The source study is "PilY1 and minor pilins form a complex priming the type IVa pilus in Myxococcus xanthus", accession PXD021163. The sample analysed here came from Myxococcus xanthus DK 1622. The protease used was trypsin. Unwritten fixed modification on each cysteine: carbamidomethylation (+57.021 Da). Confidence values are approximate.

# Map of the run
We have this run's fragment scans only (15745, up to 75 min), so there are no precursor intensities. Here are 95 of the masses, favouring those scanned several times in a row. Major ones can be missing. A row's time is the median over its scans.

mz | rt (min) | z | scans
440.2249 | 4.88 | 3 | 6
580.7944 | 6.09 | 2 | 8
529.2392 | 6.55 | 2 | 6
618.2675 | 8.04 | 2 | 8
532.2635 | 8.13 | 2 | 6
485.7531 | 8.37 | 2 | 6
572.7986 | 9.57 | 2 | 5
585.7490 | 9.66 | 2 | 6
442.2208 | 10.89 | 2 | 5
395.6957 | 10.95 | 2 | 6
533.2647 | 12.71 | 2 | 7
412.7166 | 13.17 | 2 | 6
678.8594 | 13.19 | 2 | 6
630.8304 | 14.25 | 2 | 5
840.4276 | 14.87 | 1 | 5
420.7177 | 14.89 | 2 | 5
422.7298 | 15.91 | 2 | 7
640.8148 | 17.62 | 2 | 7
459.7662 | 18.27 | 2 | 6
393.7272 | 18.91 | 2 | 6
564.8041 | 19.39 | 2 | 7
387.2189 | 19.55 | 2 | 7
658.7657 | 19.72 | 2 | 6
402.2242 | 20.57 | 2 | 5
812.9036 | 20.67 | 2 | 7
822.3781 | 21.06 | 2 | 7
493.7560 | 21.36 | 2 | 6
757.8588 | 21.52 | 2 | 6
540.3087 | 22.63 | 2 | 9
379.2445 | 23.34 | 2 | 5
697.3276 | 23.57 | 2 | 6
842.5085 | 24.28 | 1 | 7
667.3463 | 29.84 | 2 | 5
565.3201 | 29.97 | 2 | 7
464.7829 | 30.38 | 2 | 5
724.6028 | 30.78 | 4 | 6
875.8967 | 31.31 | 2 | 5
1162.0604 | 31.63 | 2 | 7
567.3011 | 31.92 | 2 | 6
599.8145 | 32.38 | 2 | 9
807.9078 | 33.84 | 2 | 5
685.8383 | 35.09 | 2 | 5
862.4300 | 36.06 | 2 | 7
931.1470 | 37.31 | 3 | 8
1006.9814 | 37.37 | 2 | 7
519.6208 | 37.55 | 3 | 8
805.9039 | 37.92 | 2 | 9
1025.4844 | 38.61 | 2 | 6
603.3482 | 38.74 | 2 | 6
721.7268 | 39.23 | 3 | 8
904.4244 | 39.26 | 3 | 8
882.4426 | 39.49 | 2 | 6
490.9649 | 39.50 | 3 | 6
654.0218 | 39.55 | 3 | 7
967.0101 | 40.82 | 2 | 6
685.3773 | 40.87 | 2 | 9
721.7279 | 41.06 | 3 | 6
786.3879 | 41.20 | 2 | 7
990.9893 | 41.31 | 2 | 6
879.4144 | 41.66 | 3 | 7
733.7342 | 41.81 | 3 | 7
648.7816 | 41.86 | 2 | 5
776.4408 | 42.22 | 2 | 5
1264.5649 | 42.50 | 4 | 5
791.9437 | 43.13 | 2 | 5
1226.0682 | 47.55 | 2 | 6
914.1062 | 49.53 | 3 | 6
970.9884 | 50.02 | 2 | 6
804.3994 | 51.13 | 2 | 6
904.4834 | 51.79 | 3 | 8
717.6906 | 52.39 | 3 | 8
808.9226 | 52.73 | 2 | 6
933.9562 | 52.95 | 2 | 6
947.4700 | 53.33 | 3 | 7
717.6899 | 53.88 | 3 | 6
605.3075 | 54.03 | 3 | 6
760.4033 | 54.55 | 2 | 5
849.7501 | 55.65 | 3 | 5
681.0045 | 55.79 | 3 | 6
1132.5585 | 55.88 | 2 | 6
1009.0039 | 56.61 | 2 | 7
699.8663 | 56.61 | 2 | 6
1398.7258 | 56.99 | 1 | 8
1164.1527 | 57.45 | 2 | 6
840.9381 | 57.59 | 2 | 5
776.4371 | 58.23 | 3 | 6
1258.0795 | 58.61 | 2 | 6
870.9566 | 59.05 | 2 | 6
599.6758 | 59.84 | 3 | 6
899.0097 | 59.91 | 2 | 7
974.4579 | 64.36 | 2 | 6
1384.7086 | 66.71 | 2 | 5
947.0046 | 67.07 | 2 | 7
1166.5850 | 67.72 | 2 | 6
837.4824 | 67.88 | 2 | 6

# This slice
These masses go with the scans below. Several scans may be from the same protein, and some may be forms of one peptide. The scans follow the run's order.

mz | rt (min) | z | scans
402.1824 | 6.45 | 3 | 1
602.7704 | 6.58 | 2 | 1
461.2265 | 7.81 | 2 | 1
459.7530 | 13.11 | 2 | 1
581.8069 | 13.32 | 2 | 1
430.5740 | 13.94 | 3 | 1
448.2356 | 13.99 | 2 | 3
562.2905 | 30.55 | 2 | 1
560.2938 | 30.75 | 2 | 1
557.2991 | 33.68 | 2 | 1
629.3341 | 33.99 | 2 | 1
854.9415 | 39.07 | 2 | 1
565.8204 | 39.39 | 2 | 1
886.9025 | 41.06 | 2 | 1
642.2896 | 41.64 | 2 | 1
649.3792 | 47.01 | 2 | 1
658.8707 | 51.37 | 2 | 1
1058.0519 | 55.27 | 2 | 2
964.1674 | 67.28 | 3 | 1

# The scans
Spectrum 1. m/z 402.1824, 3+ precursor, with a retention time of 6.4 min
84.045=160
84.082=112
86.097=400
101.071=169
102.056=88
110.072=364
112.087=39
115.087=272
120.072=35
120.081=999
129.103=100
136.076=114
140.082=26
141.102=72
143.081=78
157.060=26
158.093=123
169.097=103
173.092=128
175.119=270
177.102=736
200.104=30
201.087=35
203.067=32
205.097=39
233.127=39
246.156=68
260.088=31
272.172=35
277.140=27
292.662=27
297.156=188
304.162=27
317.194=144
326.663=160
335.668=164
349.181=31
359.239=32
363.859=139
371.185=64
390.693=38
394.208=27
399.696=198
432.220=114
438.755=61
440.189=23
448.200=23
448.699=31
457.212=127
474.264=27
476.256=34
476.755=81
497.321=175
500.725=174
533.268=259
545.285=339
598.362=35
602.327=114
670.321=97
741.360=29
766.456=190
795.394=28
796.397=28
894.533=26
Assigned peaks:
imm(F) 120.081
a2 177.102
imm(H) 110.072
internal-AA-28 115.087
y1 175.119
y5 533.268
y8^2 399.696
y10^2 500.725
y6^2 335.668
y6-18^2 326.663
y3 317.194
y9^2 457.212
y1-17 158.093
y4 432.220
y6 670.321
internal-AA 143.081
y2 246.156
y7^2 371.185
b2 205.097
imm(R-17) 112.087
y8-18^2 390.693
internal-SD 203.067
y9-17^2 448.699
internal-SDG 260.088
y7 741.360
y9-18^2 448.200
Peptide matches:
  GFSDGAHTDAAR	0.99
Source protein: Flagellar motor protein (MXAN_4440, Q1D412)

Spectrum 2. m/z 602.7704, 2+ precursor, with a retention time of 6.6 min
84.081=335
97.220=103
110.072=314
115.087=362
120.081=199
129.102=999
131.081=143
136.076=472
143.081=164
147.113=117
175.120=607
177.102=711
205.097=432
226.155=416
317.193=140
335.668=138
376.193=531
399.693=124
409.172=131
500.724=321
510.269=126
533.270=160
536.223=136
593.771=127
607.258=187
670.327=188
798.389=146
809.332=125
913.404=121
Same neutral mass as scan 1, at another charge and at about the same time. Recurring here: that scan's b2, y1, y3, y5, y6, y6^2, y8^2 and y10^2.
Assigned peaks:
a2 177.102
y1 175.120
b2 205.097
internal-AA-28 115.087
y10^2 500.724
imm(H) 110.072
imm(F) 120.081
y6 670.327
internal-AA 143.081
y5 533.270
y8 798.389
y3 317.193
y6^2 335.668
p-18^2 593.771
y8^2 399.693
y9 913.404
Peptide matches:
  GFSDGAHTDAAR	0.99
Source protein: Flagellar motor protein (MXAN_4440, Q1D412)

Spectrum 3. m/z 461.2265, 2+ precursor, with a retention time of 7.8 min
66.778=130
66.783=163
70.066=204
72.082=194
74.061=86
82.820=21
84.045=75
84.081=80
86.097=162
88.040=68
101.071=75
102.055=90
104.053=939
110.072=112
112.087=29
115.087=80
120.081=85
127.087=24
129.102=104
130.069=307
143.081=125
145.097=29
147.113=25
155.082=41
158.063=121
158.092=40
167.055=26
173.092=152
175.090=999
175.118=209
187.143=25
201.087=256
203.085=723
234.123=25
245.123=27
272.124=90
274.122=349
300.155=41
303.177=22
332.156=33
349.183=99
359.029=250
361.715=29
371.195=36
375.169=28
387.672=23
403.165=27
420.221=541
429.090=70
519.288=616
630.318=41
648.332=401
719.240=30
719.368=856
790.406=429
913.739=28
Assigned peaks:
a2 175.090
imm(M) 104.053
y7 719.368
b2 203.085
y5 519.288
y4 420.221
y8 790.406
y6 648.332
b3 274.122
internal-AE 201.087
y1 175.118
imm(V) 72.082
internal-AE-28 173.092
internal-AA 143.081
y3 349.183
imm(E) 102.055
internal-AAE 272.124
internal-AA-28 115.087
imm(E-18) 84.045
internal-AEV 300.155
y6-18 630.318
y1-17 158.092
internal-AAEV 371.195
y3-17 332.156
imm(R-17) 112.087
a4 375.169
y2-17 245.123
b4 403.165
Peptide matches:
  MAAEVASSR	0.99
Source protein: Flagellar motor protein (MXAN_4440, Q1D412)

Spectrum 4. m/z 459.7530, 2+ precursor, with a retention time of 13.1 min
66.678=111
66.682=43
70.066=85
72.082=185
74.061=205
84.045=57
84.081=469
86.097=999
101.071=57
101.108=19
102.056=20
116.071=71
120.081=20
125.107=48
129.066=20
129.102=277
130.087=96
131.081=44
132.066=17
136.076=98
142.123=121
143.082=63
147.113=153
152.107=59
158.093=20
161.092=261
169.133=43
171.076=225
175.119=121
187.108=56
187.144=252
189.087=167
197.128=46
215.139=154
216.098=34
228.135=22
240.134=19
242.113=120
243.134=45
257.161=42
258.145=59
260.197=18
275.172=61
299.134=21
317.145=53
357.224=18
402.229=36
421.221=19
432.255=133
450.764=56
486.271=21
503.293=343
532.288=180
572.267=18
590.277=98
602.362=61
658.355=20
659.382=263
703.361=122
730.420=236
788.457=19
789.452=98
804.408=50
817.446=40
Assigned peaks:
imm(L/I) 86.097
y5 503.293
y7 659.382
a2 161.092
y8 730.420
b2-18 171.076
a1 74.061
imm(V) 72.082
b2 189.087
y4 432.255
y1 175.119
b3-18 242.113
y6 602.362
internal-GSL 258.145
internal-AG-28 101.071
b4 317.145
y9 817.446
internal-SAG 216.098
internal-AGV 228.135
b4-18 299.134
y5-17 486.271
y1-17 158.093
internal-AG 129.066
internal-GSL-18 240.134
y3-18 357.224
Peptide matches:
  TSAGVAGSLR	0.99
Source protein: Flagellar motor protein (MXAN_4440, Q1D412)

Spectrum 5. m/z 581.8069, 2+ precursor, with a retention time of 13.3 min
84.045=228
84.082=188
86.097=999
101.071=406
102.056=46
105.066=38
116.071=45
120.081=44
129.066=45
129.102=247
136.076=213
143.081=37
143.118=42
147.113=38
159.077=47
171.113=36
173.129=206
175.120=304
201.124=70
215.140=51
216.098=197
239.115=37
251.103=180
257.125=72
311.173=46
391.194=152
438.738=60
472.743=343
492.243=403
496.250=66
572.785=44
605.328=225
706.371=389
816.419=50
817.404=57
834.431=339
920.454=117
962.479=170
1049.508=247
Assigned peaks:
imm(L/I) 86.097
imm(Q) 101.071
y4 492.243
y6 706.371
y8-18^2 472.743
y7 834.431
y1 175.120
y9 1049.508
imm(E-18) 84.045
y5 605.328
a2 173.129
internal-SQ 216.098
y8 962.479
y3 391.194
internal-QQ 257.125
b2 201.124
y7-17 817.404
internal-TL 215.140
y7-18 816.419
b3-18 311.173
imm(E) 102.056
Peptide matches:
  ISQQTLTSER	0.99
Source protein: Peptidase, M16 (Pitrilysin) family (MXAN_3712, Q1D625)

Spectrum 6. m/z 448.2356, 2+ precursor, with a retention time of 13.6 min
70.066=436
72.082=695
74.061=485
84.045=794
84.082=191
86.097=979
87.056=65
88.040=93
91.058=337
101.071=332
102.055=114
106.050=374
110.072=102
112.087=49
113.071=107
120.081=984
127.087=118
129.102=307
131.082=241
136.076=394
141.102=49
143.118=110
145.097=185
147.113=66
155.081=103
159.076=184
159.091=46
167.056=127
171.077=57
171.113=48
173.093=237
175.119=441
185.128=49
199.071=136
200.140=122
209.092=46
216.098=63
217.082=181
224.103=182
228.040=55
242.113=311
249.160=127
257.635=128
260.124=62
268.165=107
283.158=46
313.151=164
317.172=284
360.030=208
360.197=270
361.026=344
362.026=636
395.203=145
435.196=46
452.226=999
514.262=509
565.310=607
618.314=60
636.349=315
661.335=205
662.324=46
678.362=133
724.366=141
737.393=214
Assigned peaks:
y4 452.226
imm(L/I) 86.097
y5 565.310
imm(T) 74.061
y1 175.119
imm(Y) 136.076
y6 636.349
b3-18 242.113
y7-18^2 360.197
a2 131.082
y7 737.393
b2 159.076
b4-18 313.151
y3 395.203
b3 260.124
imm(R-17) 112.087
y4-17 435.196
y5^2 283.158
Peptide matches:
  ASTALGGYR	0.99
Source protein: Flagellar motor protein (MXAN_4440, Q1D412)

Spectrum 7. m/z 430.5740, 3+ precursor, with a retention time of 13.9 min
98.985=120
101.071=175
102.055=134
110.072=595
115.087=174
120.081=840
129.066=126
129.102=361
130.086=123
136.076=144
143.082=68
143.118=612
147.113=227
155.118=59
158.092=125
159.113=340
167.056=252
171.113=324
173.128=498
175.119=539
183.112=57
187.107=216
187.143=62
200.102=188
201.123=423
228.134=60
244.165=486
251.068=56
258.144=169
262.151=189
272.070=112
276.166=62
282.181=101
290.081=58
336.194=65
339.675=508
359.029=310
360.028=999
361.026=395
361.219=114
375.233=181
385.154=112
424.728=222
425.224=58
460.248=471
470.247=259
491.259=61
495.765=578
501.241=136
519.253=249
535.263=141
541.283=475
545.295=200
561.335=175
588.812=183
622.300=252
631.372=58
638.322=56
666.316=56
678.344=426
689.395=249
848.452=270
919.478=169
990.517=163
Assigned peaks:
internal-VA-28 143.118
imm(H) 110.072
y10^2 495.765
y1 175.119
y6^2 339.675
a2 173.128
y5 541.283
y9^2 460.248
y6 678.344
b2 201.123
internal-SV-28 159.113
internal-VA 171.113
y8 848.452
y4 470.247
y8^2 424.728
internal-SV 187.107
y11^2 545.295
internal-AAG 200.102
y12^2 588.812
internal-AG-28 101.071
internal-AA-28 115.087
internal-SVA 258.144
y9 919.478
y10 990.517
internal-AG 129.066
y1-17 158.092
b3-18 282.181
internal-AA 143.082
y2 276.166
b2-18 183.112
Peptide matches:
  LSVAAGLHAGHTR	0.99
Source protein: Flagellar motor protein (MXAN_4440, Q1D412)

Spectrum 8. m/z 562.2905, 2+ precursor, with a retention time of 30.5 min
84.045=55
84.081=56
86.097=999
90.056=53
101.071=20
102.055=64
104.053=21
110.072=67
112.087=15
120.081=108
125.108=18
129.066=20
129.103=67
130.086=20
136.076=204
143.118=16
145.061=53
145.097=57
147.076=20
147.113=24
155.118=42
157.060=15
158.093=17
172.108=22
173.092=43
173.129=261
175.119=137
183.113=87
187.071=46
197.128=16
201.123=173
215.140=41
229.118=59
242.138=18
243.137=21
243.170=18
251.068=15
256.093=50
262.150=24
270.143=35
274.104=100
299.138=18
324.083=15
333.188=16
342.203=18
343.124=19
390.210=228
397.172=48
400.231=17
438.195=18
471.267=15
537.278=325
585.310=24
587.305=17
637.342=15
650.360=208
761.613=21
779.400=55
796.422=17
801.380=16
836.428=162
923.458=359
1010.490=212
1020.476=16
Assigned peaks:
imm(L/I) 86.097
y9 923.458
y5 537.278
a2 173.129
y4 390.210
y10 1010.490
y6 650.360
b2 201.123
y8 836.428
y1 175.119
imm(F) 120.081
internal-SGE 274.104
b2-18 183.113
imm(E) 102.055
y7 779.400
imm(E-18) 84.045
internal-SG 145.061
internal-SGE-18 256.093
internal-GE 187.071
b3-18 270.143
y2 262.150
internal-GA-28 101.071
internal-GA 129.066
y1-17 158.093
b6 587.305
y3 333.188
imm(R-17) 112.087
Peptide matches:
  LSSGELFGASR	0.99
Source protein: Neutral ceramidase (MXAN_0613, Q1DEP2)

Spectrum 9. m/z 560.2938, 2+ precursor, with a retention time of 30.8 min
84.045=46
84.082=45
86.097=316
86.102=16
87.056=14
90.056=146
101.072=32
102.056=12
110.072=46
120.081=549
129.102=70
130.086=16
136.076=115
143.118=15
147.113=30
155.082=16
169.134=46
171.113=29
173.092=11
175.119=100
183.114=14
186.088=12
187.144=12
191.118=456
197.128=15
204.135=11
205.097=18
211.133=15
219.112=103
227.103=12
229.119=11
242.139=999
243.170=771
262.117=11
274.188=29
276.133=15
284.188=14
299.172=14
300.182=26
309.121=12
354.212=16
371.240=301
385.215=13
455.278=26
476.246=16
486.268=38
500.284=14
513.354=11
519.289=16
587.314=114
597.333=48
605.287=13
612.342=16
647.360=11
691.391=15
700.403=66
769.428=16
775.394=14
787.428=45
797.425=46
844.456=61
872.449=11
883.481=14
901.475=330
Assigned peaks:
imm(F) 120.081
a2 191.118
y9 901.475
imm(L/I) 86.097
y3 371.240
y5 587.314
b2 219.112
y1 175.119
y6 700.403
y8 844.456
internal-PV-28 169.134
y7 787.428
y4 486.268
y2 274.188
internal-FG 205.097
y7-18 769.428
y3-17 354.212
internal-PV 197.128
b3 276.133
y7-18^2 385.215
internal-FGG 262.117
Peptide matches:
  AFGGSLTDPVR	0.99
Source protein: Flagellar motor protein (MXAN_4440, Q1D412)

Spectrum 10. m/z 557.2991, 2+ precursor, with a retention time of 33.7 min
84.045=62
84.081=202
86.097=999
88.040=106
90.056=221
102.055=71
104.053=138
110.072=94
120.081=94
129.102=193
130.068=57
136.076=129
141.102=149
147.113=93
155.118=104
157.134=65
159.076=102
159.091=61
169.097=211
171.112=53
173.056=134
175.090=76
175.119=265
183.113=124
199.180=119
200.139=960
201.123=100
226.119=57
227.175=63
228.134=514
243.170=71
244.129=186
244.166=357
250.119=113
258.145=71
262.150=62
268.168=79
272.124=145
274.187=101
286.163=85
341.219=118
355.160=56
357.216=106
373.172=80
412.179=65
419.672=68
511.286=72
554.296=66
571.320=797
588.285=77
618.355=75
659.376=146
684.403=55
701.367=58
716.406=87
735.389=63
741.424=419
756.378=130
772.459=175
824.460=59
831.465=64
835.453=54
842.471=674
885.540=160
Assigned peaks:
imm(L/I) 86.097
y5 571.320
y8 842.471
y7 741.424
y1 175.119
a3 244.129
b3 272.124
b2 173.056
internal-VT-18 183.113
a1 88.040
internal-TG 159.076
internal-VT 201.123
y5^2 286.163
b4 373.172
internal-GVT 258.145
imm(E) 102.055
y5-17 554.296
b5-18 412.179
imm(E-18) 84.045
y8-18 824.460
b4-18 355.160
y6 684.403
internal-GL 171.112
Peptide matches:
  DGVTGLPLGER	0.99
Source protein: Flagellar motor protein (MXAN_4440, Q1D412)

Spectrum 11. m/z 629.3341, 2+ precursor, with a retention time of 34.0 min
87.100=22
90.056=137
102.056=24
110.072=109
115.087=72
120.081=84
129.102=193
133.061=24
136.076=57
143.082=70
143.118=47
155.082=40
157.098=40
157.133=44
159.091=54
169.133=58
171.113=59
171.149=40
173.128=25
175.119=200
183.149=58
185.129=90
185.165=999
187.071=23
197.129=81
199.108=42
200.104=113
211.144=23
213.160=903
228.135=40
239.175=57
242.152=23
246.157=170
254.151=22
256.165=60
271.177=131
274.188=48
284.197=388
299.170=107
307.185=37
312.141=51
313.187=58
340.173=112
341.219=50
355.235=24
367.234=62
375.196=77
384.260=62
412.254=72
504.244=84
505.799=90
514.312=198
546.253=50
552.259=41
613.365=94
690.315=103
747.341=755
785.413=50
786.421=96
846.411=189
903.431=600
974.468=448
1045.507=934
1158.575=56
Assigned peaks:
a2 185.165
y10 1045.507
b2 213.160
y6 747.341
y8 903.431
y9 974.468
b3 284.197
y1 175.119
internal-GV-28 129.102
y7 846.411
y2 246.157
internal-AAG 200.104
internal-AAGV 299.170
y5 690.315
internal-LA 185.129
y4 504.244
y3 375.196
internal-AA-28 115.087
b5 412.254
internal-AA 143.082
a5 384.260
internal-LAA 256.165
internal-LAAG 313.187
imm(W) 159.091
internal-LA-28 157.133
internal-GV 157.098
internal-AGV 228.135
b4 355.235
imm(E) 102.056
Peptide matches:
  VLAAGVGWEEAR	0.99
Source protein: Flagellar motor protein (MXAN_4440, Q1D412)

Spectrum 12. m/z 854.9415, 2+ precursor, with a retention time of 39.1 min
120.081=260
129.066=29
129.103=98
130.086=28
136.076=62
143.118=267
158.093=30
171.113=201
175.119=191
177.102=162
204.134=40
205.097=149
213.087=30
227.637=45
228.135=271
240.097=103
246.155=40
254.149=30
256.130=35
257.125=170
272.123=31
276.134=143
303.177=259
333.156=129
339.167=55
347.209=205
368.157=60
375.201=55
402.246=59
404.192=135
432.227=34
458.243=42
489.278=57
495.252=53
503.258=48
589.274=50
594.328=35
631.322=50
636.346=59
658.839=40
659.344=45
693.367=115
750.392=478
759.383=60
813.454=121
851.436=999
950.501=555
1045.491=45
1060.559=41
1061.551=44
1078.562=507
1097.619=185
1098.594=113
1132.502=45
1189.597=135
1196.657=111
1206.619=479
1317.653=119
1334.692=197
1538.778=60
Assigned peaks:
y9 851.436
y10 950.501
y11 1078.562
y12 1206.619
y8 750.392
b3 228.135
a2 143.118
imm(F) 120.081
y3 303.177
a4 347.209
b2 171.113
y13 1334.692
y1 175.119
internal-QQ 257.125
internal-GF-28 177.102
internal-GF 205.097
internal-FQ 276.134
y12-17 1189.597
internal-FQQ 404.192
internal-GFQ 333.156
y13-17 1317.653
y7 693.367
b7 759.383
y15 1538.778
y4 402.246
y6 636.346
y5 489.278
b4 375.201
b6 631.322
b5 503.258
y13-18^2 M+1 659.344
y11-17 1061.551
y11-18 1060.559
y13-18^2 658.839
y2 246.155
internal-VGFQ 432.227
y1-17 158.093
internal-GA 129.066
Peptide matches:
  AVGFQQQVTGGFSVGAR	0.99
Source protein: Flagellar motor protein (MXAN_4440, Q1D412)

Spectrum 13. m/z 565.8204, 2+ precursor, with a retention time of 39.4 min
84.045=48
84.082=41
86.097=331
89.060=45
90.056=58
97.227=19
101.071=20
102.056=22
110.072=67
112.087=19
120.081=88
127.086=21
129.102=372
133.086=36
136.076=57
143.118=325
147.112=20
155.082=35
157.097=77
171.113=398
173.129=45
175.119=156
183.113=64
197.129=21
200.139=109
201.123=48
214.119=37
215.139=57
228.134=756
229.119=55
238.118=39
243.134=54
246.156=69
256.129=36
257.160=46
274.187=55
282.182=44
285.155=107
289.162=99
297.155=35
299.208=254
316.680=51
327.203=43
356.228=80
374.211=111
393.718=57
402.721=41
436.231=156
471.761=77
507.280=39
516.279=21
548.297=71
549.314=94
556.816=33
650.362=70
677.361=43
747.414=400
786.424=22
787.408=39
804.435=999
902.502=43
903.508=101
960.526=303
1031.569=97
Assigned peaks:
y8 804.435
b3 228.134
y7 747.414
b2 171.113
internal-GV-28 129.102
imm(L/I) 86.097
a2 143.118
y10 960.526
a4 299.208
y4 436.231
y1 175.119
y7^2 374.211
a3 200.139
internal-AGVG 285.155
y9 903.508
y3 289.162
y11 1031.569
y5 549.314
imm(F) 120.081
y10-18^2 471.761
internal-GV 157.097
y6 650.362
y8-18^2 393.718
internal-TL 215.139
y6-18^2 316.680
b4 327.203
y8^2 402.721
internal-GPT-18 238.118
y8-17 787.408
y11-18^2 507.280
internal-GVG 214.119
internal-GPT 256.129
internal-GP 155.082
p-18^2 556.816
y8-18 786.424
internal-PTLFG 516.279
internal-GP-28 127.086
internal-TL-18 197.129
imm(R-17) 112.087
Peptide matches:
  VAGVGPTLFGGR	0.99
Source protein: Flagellar motor protein (MXAN_4440, Q1D412)

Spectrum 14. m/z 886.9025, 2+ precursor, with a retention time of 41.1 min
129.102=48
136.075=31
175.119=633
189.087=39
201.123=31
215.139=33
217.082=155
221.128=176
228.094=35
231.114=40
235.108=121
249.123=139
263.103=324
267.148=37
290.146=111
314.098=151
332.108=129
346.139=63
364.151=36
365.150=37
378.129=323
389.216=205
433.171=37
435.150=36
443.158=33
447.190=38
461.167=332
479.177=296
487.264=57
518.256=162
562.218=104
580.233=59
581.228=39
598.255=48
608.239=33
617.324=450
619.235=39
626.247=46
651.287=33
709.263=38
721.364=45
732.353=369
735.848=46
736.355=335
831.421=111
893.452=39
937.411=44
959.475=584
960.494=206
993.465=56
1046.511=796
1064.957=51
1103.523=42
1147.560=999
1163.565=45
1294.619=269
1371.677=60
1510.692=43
Assigned peaks:
y11 1147.560
y10 1046.511
y1 175.119
y9 959.475
y5 617.324
y6 732.353
b4-18 461.167
b2 263.103
b3 378.129
b4 479.177
y12 1294.619
y3 389.216
internal-TF-28 221.128
y4 518.256
internal-DT 217.082
internal-DDT-18 314.098
internal-TF 249.123
internal-DDT 332.108
a2 235.108
y2 290.146
y7 831.421
internal-DTF-18 346.139
a5 598.255
b5 626.247
y14 1510.692
internal-TF-18 231.114
internal-TS 189.087
internal-DTF 364.151
b5-18 608.239
Peptide matches:
  FDDTFTSAGVDVEVDR	0.99
Source protein: Flagellar motor protein (MXAN_4440, Q1D412)

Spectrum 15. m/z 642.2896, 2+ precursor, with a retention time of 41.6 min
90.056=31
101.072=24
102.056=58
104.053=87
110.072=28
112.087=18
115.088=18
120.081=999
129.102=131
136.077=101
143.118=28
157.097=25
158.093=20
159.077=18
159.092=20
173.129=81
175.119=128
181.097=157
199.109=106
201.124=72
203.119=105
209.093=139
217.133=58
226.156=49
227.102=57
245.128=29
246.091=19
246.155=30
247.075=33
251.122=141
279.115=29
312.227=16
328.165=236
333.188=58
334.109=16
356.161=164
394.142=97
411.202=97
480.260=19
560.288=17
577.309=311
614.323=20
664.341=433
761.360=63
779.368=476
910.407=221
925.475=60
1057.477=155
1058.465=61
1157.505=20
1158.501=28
Assigned peaks:
imm(F) 120.081
y7 779.368
y6 664.341
y5 577.309
y8 910.407
b3-18 356.161
y9 1057.477
internal-FM-28 251.122
b2-18 209.093
y1 175.119
a2 199.109
internal-FMD 394.142
imm(M) 104.053
y7-18 761.360
y3 333.188
a1 102.056
internal-PF-28 217.133
b2 227.102
internal-MD 247.075
y2 246.155
internal-PF 245.128
internal-FM 279.115
y1-17 158.093
y4 480.260
imm(R-17) 112.087
internal-SA 159.077
y5-17 560.288
internal-MDS 334.109
Peptide matches:
  EPFMDSPFSAR	0.99
Source protein: Flagellar motor protein (MXAN_4440, Q1D412)

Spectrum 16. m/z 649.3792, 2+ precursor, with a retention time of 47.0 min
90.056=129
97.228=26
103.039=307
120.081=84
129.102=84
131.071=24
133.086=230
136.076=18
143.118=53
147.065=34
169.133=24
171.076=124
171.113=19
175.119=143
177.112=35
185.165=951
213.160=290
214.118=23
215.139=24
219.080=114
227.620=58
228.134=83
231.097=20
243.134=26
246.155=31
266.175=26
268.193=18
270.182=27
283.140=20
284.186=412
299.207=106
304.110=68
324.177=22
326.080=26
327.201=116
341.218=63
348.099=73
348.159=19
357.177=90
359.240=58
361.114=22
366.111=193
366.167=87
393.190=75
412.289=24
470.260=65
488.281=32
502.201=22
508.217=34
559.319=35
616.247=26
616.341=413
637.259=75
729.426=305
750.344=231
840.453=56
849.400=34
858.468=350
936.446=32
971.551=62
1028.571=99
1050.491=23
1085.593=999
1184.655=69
Assigned peaks:
y11 1085.593
a2 185.165
y6 616.341
y8 858.468
y7 729.426
b2 213.160
y1 175.119
b4 327.201
a4 299.207
y10 1028.571
internal-GGLE 357.177
internal-GGL 228.134
y12 1184.655
y9 971.551
y3 359.240
y8-18 840.453
internal-GL-28 143.118
y5 559.319
y4 488.281
y2 246.155
b3 270.182
internal-LE 243.134
internal-LE-28 215.139
internal-VGG 214.118
internal-GL 171.113
Peptide matches:
  IVGGLELGAELAR	0.99
Source protein: Flagellar motor protein (MXAN_4440, Q1D412)

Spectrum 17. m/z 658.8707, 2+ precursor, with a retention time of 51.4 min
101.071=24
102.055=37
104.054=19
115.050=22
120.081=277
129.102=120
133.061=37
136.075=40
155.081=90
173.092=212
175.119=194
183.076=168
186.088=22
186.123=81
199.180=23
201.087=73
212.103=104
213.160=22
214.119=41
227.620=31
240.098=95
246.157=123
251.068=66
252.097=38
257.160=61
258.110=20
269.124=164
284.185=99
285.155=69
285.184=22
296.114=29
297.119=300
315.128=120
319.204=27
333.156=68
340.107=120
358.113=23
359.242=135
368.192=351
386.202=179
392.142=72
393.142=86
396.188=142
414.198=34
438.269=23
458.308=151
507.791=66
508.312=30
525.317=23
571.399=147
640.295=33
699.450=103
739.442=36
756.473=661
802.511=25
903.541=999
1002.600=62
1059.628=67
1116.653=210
Assigned peaks:
y8 903.541
y7 756.473
b4-18 297.119
imm(F) 120.081
a2 173.092
y11 1116.653
y1 175.119
a5 386.202
b2-18 183.076
y4 458.308
y5 571.399
b5-18 396.188
y3 359.242
y2 246.157
b4 315.128
y6 699.450
b3-18 240.098
b2 201.087
internal-AGGV 285.155
internal-FGQ 333.156
y10 1059.628
y9 1002.600
internal-GGV 214.119
a1 102.055
y7-17 739.442
b5 414.198
imm(Q) 101.071
internal-GQ 186.088
internal-GG 115.050
internal-LV 213.160
b3 258.110
Peptide matches:
  EAGGVFGQLVLAR	0.99
Source protein: Flagellar motor protein (MXAN_4440, Q1D412)

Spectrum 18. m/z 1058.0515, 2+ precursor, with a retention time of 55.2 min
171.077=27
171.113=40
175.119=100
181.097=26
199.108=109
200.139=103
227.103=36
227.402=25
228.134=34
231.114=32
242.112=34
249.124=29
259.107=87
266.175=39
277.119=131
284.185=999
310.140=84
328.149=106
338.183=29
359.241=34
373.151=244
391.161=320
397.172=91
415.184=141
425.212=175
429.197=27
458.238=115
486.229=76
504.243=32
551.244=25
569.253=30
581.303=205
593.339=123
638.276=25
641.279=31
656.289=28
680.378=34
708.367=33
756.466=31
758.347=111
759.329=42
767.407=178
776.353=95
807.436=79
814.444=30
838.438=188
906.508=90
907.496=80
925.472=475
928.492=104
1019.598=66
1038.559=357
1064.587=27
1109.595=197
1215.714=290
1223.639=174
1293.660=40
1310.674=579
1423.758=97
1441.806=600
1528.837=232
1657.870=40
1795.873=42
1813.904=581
Assigned peaks:
y13 1441.806
y11 1215.714
y14 1528.837
internal-PTES 415.184
y5 593.339
internal-PTE 328.149
y17^2 928.492
y1 175.119
y8 906.508
internal-PTE-18 310.140
y7 807.436
y9 1019.598
y15 1657.870
b3-18 242.112
y3 359.241
y6 708.367
internal-PTESPE 641.279
b6-18 569.253
b7-18 656.289
b2-18 171.077
Peptide matches:
  TSAPTESPEPVLVVDYAALR	0.99
Source protein: Flagellar motor protein (MXAN_4440, Q1D412)

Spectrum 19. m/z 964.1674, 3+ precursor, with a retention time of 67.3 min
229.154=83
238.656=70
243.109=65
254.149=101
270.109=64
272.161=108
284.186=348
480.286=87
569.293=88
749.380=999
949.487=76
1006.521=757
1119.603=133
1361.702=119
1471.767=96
Assigned peaks:
y7 749.380
y10 1006.521
y11 1119.603
y13 1361.702
b3 272.161
b3-18 254.149
b6-18 569.293
y4 480.286
y9 949.487
internal-NQ 243.109
internal-PGD 270.109
Peptide matches:
  GLTVTDVATSPISMGVNQLGSLPGDSVFK	0.90
Source protein: Bacterial Ig-like domain protein (MXAN_6749, Q1CXK7)

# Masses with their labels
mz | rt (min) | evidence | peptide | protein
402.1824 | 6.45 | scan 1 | GFSDGAHTDAAR | Flagellar motor protein (Q1D412)
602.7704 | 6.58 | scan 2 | GFSDGAHTDAAR | Flagellar motor protein (Q1D412)
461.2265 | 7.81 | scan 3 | MAAEVASSR | Flagellar motor protein (Q1D412)
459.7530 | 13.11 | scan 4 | TSAGVAGSLR | Flagellar motor protein (Q1D412)
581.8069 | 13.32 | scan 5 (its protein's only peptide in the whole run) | ISQQTLTSER | Peptidase, M16 (Pitrilysin) family (Q1D625) (rests on one peptide)
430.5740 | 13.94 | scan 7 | LSVAAGLHAGHTR | Flagellar motor protein (Q1D412)
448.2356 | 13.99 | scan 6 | ASTALGGYR | Flagellar motor protein (Q1D412)
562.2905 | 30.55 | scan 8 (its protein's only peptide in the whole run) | LSSGELFGASR | Neutral ceramidase (Q1DEP2) (rests on one peptide)
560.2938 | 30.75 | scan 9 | AFGGSLTDPVR | Flagellar motor protein (Q1D412)
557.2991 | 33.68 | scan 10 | DGVTGLPLGER | Flagellar motor protein (Q1D412)
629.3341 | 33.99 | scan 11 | VLAAGVGWEEAR | Flagellar motor protein (Q1D412)
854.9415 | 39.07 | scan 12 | AVGFQQQVTGGFSVGAR | Flagellar motor protein (Q1D412)
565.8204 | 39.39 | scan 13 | VAGVGPTLFGGR | Flagellar motor protein (Q1D412)
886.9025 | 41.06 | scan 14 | FDDTFTSAGVDVEVDR | Flagellar motor protein (Q1D412)
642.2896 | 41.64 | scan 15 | EPFMDSPFSAR | Flagellar motor protein (Q1D412)
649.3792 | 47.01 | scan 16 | IVGGLELGAELAR | Flagellar motor protein (Q1D412)
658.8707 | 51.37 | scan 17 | EAGGVFGQLVLAR | Flagellar motor protein (Q1D412)
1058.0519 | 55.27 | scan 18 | TSAPTESPEPVLVVDYAALR | Flagellar motor protein (Q1D412)
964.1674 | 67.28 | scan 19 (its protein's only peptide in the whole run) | GLTVTDVATSPISMGVNQLGSLPGDSVFK | Bacterial Ig-like domain protein (Q1CXK7) (rests on one peptide)

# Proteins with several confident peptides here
- Scans 1, 2, 3, 4, 6, 7, 9, 10, 11, 12, 13, 14, 15, 16, 17 and 18: 15 peptides of Flagellar motor protein (MXAN_4440, Q1D412). These scans cover residues 478-488, 527-537, 571-590, 632-649, 707-718, 749-771, 788-809, 834-849, 931-947, 965-977, 1095-1107 and 1126-1138 of its 1198 residues.